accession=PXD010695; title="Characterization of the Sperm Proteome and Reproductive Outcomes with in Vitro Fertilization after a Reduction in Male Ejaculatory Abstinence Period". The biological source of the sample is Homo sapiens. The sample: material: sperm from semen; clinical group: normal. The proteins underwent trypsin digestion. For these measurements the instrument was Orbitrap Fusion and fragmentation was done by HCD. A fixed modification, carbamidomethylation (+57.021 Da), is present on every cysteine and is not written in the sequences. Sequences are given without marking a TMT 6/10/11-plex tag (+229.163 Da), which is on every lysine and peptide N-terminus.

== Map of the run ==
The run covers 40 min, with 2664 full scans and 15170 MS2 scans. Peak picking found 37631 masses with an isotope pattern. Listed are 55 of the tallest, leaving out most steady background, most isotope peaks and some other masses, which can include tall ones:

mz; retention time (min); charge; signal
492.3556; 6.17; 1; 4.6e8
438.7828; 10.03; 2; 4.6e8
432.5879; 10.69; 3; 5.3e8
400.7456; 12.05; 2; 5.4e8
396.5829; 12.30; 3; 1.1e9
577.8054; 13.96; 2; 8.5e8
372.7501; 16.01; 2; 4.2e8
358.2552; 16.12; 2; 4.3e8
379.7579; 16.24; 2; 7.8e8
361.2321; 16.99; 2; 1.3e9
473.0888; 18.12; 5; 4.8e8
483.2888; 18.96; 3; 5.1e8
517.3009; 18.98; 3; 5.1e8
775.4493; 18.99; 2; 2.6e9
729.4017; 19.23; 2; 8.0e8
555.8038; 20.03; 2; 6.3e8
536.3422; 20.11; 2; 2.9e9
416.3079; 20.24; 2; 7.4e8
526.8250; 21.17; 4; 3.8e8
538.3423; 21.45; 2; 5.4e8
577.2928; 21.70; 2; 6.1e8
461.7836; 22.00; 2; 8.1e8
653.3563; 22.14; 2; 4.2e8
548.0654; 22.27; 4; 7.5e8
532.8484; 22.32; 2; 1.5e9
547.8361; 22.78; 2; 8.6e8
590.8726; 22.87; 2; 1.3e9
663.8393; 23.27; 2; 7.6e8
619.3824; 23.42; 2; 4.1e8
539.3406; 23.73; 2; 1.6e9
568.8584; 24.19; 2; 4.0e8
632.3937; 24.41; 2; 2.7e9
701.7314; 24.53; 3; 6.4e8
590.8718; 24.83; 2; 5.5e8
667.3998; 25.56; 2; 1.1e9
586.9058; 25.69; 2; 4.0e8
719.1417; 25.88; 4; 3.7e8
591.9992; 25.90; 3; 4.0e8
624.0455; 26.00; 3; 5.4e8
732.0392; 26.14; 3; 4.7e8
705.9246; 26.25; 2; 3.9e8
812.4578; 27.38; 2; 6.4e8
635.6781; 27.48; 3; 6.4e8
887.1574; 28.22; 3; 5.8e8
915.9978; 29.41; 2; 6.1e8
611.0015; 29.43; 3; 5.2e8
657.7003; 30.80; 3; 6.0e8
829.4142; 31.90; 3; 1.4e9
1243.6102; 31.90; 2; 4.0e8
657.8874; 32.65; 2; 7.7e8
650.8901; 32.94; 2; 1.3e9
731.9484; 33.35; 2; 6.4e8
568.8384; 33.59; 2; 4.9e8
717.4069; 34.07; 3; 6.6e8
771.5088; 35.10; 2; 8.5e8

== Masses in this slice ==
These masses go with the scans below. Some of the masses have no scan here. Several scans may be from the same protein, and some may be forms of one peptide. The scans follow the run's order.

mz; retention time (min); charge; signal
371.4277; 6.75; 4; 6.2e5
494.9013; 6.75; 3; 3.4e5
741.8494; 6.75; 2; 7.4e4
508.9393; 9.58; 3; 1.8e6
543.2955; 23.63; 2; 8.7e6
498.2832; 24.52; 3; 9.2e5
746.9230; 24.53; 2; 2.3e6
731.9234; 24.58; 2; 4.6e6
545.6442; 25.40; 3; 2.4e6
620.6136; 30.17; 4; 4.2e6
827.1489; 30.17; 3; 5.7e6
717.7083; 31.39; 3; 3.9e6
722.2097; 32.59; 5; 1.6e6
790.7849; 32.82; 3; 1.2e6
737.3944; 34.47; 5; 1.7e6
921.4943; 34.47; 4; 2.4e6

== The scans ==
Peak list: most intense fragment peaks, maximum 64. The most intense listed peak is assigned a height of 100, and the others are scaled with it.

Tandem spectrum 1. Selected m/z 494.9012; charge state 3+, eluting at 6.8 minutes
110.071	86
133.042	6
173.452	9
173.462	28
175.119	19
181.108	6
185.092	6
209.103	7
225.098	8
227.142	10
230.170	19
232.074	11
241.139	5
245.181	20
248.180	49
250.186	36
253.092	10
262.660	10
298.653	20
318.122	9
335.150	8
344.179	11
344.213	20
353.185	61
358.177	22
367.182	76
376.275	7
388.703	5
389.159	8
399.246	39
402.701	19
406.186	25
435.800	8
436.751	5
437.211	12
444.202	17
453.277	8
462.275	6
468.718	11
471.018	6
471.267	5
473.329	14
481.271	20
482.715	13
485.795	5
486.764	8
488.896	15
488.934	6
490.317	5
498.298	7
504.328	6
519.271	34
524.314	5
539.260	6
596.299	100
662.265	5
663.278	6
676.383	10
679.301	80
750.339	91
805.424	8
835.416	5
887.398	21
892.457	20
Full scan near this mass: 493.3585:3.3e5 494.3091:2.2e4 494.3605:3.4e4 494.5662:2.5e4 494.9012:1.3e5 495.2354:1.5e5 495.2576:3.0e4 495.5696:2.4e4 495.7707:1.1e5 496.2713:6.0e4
Fragment matches:
175.119 y1
335.150 y2
406.186 y3
519.271 y4
679.301 y5
750.339 y6
887.398 y7
444.202 y7^2+
344.213 b1
481.271 b2
241.139 b2^2+
596.299 b3
298.653 b3^2+
367.182 b4^2+
402.701 b5^2+
482.715 b6^2+
539.260 b7^2+
318.122 y2-NH3
389.159 y3-NH3
358.177 b4-H2O^2+
453.277 a2
488.896 parent-H2O^3+
181.108 internal HA-CO
209.103 internal HA
225.098 internal HD-CO
232.074 internal AC
253.092 internal HD
110.071 H immonium
133.042 C(cam) immonium
230.170 cleaved tag
Sequence: NHDHACIACR
How sure: 0.99
Close rivals: -

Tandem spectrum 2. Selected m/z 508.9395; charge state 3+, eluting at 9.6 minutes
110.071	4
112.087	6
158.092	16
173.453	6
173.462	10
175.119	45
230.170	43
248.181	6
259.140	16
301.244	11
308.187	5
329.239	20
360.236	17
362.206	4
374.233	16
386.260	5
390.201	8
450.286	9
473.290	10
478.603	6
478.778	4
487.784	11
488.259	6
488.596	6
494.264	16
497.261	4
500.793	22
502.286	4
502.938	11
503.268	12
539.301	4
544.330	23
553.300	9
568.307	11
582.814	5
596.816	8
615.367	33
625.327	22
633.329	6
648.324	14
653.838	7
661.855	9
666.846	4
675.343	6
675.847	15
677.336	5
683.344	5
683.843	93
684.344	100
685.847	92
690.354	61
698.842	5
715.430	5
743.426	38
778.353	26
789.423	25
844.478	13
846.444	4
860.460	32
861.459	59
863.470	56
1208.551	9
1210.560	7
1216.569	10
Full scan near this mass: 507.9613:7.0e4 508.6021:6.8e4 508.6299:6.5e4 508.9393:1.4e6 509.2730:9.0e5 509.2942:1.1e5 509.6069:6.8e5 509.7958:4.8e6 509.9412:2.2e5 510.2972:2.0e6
Fragment matches:
175.119 y1
778.353 y7
568.307 y8^2+
390.201 b1
374.233 b2^2+
553.300 b5^2+
596.816 b6^2+
625.327 b7^2+
675.847 b8^2+
158.092 y1-NH3
259.140 y2-NH3
666.846 b8-H2O^2+
362.206 a1
502.938 parent-H2O^3+
503.268 parent-NH3^3+
112.087 R-NH3 immonium
230.170 cleaved tag
Sequence: CKPTCSGTR
How sure: 0.99
Close rivals: -
Probably co-isolated: VGSAAQTR/2 at m/z 509.80, with b2 386.260, b3 473.290, b4 544.330, b5 615.367, y6 633.329, y7 690.354, b6 743.426, b7 844.478

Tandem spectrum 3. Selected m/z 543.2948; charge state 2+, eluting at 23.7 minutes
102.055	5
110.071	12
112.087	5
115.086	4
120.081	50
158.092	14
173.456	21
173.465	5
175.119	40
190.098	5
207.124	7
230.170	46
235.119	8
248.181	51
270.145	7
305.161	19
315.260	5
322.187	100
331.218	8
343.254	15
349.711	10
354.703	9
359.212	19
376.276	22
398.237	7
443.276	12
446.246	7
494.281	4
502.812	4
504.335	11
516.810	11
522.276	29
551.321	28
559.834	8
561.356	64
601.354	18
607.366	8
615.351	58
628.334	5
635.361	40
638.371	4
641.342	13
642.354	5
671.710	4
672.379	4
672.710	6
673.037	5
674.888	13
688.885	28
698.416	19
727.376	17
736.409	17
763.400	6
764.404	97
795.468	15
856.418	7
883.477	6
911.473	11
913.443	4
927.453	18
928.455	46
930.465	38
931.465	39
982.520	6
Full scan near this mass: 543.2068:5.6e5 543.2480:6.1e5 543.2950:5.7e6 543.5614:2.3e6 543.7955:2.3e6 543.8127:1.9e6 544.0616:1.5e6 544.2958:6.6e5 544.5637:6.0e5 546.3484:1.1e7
Fragment matches: none
Sequence: no peptide assigned

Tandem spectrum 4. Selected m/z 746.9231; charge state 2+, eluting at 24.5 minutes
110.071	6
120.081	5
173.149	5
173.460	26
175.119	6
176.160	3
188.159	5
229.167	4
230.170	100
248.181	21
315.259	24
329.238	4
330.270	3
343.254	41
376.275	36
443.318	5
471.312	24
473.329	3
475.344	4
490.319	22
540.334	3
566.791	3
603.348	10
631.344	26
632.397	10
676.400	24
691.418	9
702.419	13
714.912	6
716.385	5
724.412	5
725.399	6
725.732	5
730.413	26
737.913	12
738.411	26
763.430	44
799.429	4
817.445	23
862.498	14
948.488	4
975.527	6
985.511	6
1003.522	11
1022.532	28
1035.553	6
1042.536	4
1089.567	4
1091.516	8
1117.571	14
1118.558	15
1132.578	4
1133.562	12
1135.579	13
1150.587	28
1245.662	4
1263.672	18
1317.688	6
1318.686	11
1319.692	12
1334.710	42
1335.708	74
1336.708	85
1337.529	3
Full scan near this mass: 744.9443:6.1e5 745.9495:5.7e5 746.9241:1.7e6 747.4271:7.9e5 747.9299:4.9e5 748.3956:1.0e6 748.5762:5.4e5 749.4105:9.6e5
Fragment matches:
376.275 y1
490.319 y2
676.400 y3
763.430 y4
862.498 y5
1022.532 y6
1150.587 y7
343.254 b1
471.312 b2
631.344 b3
730.413 b4
817.445 b5
1003.522 b6
1117.571 b7
1132.578 y7-H2O
1133.562 y7-NH3
566.791 y7-H2O^2+
799.429 b5-H2O
985.511 b6-H2O
315.259 a1
443.318 a2
603.348 a3
702.419 a4
975.527 a6
1089.567 a7
737.913 parent-H2O^2+
738.411 parent-NH3^2+
230.170 cleaved tag
Sequence: LQCVSWNK
How sure: 0.99
Close rivals: -

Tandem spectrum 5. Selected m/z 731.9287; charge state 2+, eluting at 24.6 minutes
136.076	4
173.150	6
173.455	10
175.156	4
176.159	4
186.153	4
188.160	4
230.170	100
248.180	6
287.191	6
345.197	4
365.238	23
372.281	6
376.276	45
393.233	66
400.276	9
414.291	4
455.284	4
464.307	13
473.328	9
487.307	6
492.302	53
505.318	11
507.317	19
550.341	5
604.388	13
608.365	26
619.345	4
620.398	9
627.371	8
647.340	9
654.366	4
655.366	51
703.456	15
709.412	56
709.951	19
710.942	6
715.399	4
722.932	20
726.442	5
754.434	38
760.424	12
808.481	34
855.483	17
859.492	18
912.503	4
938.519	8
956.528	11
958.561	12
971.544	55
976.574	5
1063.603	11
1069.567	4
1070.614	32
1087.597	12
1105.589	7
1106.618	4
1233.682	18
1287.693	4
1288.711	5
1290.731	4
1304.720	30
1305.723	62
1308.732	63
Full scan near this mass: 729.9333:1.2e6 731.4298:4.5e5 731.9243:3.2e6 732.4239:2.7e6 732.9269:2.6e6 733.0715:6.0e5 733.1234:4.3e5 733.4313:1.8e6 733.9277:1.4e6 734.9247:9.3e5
Fragment matches:
376.276 y1
507.317 y2
608.365 y3
709.412 y4
808.481 y5
971.544 y6
1070.614 y7
393.233 b1
492.302 b2
655.366 b3
754.434 b4
855.483 b5
956.528 b6
938.519 b6-H2O
1069.567 b7-H2O
365.238 a1
464.307 a2
627.371 a3
726.442 a4
136.076 Y immonium
230.170 cleaved tag
Sequence: YVYVTTMK
How sure: 0.90
Close rivals: -
Probably co-isolated: GISCIVVEK/2 at m/z 731.94, with b2 400.276, b3 487.307, y2 505.318, y3 604.388, b4 647.340, y4 703.456, b5 760.424, b6 859.492, b7 958.561, y6 976.574, y7 1063.603, b8 1087.597

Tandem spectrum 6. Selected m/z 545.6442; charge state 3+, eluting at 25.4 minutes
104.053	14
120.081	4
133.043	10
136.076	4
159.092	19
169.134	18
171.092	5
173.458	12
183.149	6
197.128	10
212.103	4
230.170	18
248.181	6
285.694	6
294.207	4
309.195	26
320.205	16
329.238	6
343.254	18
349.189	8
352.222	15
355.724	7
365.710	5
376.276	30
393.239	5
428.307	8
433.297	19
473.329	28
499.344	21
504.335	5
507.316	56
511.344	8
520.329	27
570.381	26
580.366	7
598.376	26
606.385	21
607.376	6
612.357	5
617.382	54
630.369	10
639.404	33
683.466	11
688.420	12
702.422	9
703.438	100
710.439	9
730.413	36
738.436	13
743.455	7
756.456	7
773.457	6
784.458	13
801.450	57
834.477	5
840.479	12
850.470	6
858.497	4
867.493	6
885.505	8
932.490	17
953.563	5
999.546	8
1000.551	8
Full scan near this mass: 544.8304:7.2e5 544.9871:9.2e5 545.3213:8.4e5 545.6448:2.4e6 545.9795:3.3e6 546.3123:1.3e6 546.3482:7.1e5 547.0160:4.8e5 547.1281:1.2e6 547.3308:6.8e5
Fragment matches:
376.276 y1
507.316 y2
606.385 y3
703.438 y4
352.222 y4^2+
834.477 y5
329.238 b1
428.307 b2
499.344 b3
570.381 b4
730.413 b5
801.450 b6
932.490 b7
702.422 a5
773.457 a6
169.134 internal PV-CO
197.128 internal PV
104.053 M immonium
133.043 C(cam) immonium
230.170 cleaved tag
Sequence: VVAACAMPVMK
How sure: 0.99
Close rivals: -

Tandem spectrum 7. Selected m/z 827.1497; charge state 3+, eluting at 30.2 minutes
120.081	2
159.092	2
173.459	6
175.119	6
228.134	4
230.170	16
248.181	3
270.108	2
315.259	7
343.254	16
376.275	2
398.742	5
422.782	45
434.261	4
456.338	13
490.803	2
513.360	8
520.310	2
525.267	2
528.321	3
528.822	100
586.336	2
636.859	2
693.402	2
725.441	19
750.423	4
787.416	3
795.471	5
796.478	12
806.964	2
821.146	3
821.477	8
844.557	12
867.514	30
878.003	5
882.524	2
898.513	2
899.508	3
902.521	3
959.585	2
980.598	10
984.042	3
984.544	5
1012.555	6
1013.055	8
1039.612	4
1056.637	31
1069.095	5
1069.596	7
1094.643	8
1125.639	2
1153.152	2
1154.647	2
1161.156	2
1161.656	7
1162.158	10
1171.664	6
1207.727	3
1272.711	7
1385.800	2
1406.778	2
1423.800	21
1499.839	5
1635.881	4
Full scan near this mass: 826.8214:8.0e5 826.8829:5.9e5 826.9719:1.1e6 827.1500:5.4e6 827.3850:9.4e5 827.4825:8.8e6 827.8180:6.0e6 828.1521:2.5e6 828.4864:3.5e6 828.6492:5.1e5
Fragment matches:
175.119 y1
844.557 y6
422.782 y6^2+
959.585 y7
1056.637 y8
528.822 y8^2+
1171.664 y9
586.336 y9^2+
1272.711 y10
636.859 y10^2+
1385.800 y11
693.402 y11^2+
1499.839 y12
750.423 y12^2+
806.964 y13^2+
878.003 y15^2+
984.042 y17^2+
1012.555 y18^2+
1069.095 y19^2+
343.254 b1
456.338 b2
513.360 b3
725.441 b5
796.478 b6
867.514 b7
980.598 b8
1094.643 b9
1207.727 b10
1423.800 b12
1635.881 b14
1153.152 b19^2+
1039.612 y8-NH3
520.310 y8-NH3^2+
1154.647 y9-NH3
1406.778 b12-NH3
315.259 a1
821.146 parent-H2O^3+
821.477 parent-NH3^3+
228.134 internal IN
270.108 internal GPD
525.267 internal PDGALA
230.170 cleaved tag
984.544 y17^2+ iso1
1013.055 y18^2+ iso1
1069.596 y19^2+ iso1
Sequence: LLGPDAAINLTDPDGALAKR
How sure: 0.99
Close rivals: -

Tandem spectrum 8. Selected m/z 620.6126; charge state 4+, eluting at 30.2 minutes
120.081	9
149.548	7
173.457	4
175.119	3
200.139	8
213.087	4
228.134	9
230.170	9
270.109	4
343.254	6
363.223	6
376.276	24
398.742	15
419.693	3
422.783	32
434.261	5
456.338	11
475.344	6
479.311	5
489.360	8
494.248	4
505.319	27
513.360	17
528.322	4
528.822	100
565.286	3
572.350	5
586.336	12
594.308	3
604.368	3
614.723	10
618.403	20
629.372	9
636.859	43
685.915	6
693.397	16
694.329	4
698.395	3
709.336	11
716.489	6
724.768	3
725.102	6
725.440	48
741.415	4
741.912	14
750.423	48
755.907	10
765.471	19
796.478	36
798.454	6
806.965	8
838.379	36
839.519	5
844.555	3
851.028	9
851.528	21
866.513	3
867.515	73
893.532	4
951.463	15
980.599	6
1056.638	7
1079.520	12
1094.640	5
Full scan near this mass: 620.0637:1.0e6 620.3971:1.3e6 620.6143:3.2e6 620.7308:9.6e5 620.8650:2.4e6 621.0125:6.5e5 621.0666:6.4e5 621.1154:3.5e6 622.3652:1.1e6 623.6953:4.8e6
Same neutral mass as scan 7, in a different charge state and at about the same time. Shared peaks include scan 7's y6^2+, y8, y8^2+, y9^2+, y10^2+, y11^2+, y12^2+ and y13^2+.
Fragment matches:
175.119 y1
844.555 y6
422.783 y6^2+
1056.638 y8
528.822 y8^2+
586.336 y9^2+
636.859 y10^2+
693.397 y11^2+
750.423 y12^2+
806.965 y13^2+
343.254 b1
456.338 b2
513.360 b3
725.440 b5
796.478 b6
867.515 b7
980.599 b8
1094.640 b9
741.415 y12-H2O^2+
741.912 y12-NH3^2+
798.454 y13-NH3^2+
839.519 a7
200.139 internal IN-CO
213.087 internal PD
228.134 internal IN
270.109 internal GPD
230.170 cleaved tag
Sequence: LLGPDAAINLTDPDGALAKR
How sure: 0.99
Close rivals: -

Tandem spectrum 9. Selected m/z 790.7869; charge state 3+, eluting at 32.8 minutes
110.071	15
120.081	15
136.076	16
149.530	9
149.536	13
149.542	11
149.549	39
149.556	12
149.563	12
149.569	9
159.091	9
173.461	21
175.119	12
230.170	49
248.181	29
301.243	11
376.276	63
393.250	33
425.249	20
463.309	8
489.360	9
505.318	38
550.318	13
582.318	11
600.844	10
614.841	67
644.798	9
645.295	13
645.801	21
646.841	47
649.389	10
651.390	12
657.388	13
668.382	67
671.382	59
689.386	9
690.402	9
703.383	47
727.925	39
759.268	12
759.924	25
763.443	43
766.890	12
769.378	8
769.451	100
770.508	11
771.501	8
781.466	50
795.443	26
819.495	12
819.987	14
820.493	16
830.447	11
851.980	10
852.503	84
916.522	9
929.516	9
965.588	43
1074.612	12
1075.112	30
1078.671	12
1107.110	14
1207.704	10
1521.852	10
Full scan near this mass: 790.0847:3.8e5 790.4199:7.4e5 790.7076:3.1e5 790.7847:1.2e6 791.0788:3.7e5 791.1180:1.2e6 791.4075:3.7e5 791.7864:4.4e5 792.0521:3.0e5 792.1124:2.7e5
Fragment matches:
376.276 y1
505.318 y2
668.382 y3
781.466 y4
852.503 y5
965.588 y6
1078.671 y7
1207.704 y8
1521.852 y10
425.249 b3^2+
582.318 b5^2+
646.841 b6^2+
703.383 b7^2+
759.924 b8^2+
795.443 b9^2+
851.980 b10^2+
769.451 parent-CH4SO^3+
136.076 Y immonium
159.091 W immonium
230.170 cleaved tag
Sequence: M[+15.9949]KDWQEIIALYEK
How sure: 0.99
Close rivals: -

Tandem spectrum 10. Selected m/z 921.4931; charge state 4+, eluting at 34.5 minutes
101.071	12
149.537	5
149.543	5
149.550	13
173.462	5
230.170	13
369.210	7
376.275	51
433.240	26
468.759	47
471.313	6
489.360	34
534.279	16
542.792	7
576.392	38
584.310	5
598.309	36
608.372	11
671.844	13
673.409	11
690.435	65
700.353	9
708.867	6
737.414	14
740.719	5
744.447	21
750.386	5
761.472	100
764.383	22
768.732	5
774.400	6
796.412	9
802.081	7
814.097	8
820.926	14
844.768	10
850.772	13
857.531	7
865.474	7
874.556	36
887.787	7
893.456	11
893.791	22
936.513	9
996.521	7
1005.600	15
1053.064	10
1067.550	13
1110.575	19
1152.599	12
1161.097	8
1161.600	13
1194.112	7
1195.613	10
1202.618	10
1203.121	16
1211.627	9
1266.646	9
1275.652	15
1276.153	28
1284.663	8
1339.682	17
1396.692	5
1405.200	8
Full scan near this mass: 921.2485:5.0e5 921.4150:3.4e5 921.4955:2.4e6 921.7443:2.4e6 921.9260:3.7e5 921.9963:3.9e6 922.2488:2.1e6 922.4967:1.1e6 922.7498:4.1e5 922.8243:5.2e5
Fragment matches:
376.275 y1
489.360 y2
576.392 y3
690.435 y4
761.472 y5
874.556 y6
1005.600 y7
471.313 b2
608.372 b3
737.414 b4
369.210 b4^2+
865.474 b5
433.240 b5^2+
936.513 b6
468.759 b6^2+
1067.550 b7
534.279 b7^2+
1195.613 b8
598.309 b8^2+
671.844 b9^2+
700.353 b10^2+
764.383 b11^2+
820.926 b12^2+
996.521 b15^2+
1053.064 b16^2+
1110.575 b17^2+
740.719 b17^3+
1161.097 b18^2+
774.400 b18^3+
1211.627 b19^2+
1275.652 b20^2+
850.772 b20^3+
1339.682 b21^2+
893.456 b21^3+
1405.200 b22^2+
673.409 y4-NH3
744.447 y5-NH3
857.531 y6-NH3
1202.618 b19-H2O^2+
1203.121 b19-NH3^2+
1266.646 b20-H2O^2+
1396.692 b22-NH3^2+
101.071 Q immonium
230.170 cleaved tag
893.791 b21^3+ iso1
1161.600 b18^2+ iso1
1276.153 b20^2+ iso1
Sequence: QLHEQAMQFGQLLTHLDTTQQMIANSLK
How sure: 0.95
Close rivals: -

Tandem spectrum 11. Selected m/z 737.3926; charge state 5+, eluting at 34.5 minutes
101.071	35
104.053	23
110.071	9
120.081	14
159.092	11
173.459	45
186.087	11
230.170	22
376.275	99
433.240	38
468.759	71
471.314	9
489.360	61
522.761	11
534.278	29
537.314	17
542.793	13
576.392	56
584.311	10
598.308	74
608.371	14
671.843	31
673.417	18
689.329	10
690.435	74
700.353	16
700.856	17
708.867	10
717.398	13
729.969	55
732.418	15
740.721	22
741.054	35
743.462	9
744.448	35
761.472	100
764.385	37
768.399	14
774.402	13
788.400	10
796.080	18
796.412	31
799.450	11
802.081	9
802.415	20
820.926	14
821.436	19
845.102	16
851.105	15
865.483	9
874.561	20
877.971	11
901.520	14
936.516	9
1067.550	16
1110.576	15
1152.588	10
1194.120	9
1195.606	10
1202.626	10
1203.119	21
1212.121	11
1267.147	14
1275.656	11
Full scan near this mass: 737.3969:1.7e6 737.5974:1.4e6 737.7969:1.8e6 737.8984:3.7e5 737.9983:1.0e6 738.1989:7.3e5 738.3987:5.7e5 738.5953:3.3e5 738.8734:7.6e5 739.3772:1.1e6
Same neutral mass as scan 10, at another charge and at about the same time. Recurring here: scan 10's b18^3+, b20^2+, y1, y2, y3, y4, y5 and y6.
Fragment matches:
376.275 y1
489.360 y2
576.392 y3
690.435 y4
761.472 y5
874.561 y6
471.314 b2
608.371 b3
433.240 b5^2+
936.516 b6
468.759 b6^2+
1067.550 b7
534.278 b7^2+
1195.606 b8
598.308 b8^2+
671.843 b9^2+
700.353 b10^2+
764.385 b11^2+
820.926 b12^2+
1110.576 b17^2+
740.721 b17^3+
774.402 b18^3+
1275.656 b20^2+
743.462 y5-H2O
744.448 y5-NH3
1152.588 b18-NH3^2+
1202.626 b19-H2O^2+
1203.119 b19-NH3^2+
1267.147 b20-NH3^2+
186.087 internal GQ
101.071 Q immonium
104.053 M immonium
110.071 H immonium
120.081 F immonium
230.170 cleaved tag
700.856 b10^2+ iso1
741.054 b17^3+ iso1
Sequence: QLHEQAMQFGQLLTHLDTTQQMIANSLK
How sure: 0.98
Close rivals: -

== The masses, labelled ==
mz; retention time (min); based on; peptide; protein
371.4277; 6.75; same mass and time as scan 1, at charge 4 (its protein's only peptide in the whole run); NHDHACIACR; APCDD1 (rests on one peptide)
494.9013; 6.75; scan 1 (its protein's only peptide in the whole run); NHDHACIACR; APCDD1 (rests on one peptide)
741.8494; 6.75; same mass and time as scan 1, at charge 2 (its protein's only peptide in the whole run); NHDHACIACR; APCDD1 (rests on one peptide)
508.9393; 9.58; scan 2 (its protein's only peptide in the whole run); CKPTCSGTR; UMOD (rests on one peptide)
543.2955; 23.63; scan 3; unassigned; -
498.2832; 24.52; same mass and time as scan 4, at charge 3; LQCVSWNK; WDR35
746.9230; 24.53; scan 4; LQCVSWNK; WDR35
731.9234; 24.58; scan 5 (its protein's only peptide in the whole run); YVYVTTMK; TRIM42 (rests on one peptide)
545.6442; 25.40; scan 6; VVAACAMPVMK; NDUFS1
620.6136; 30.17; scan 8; LLGPDAAINLTDPDGALAKR; DCTN2
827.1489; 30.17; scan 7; LLGPDAAINLTDPDGALAKR; DCTN2
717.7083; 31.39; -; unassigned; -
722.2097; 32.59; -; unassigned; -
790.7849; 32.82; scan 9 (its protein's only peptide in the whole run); M[+15.9949]KDWQEIIALYEK; CDK5RAP3 (rests on one peptide)
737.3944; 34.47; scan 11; QLHEQAMQFGQLLTHLDTTQQMIANSLK; DCTN2
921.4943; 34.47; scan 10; QLHEQAMQFGQLLTHLDTTQQMIANSLK; DCTN2

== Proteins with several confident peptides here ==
- Scans 7, 8, 10 and 11: 2 peptides of Dynactin subunit 2 (DCTN2, Q13561). These scans cover residues 157-176 and 338-365 of its 401 residues.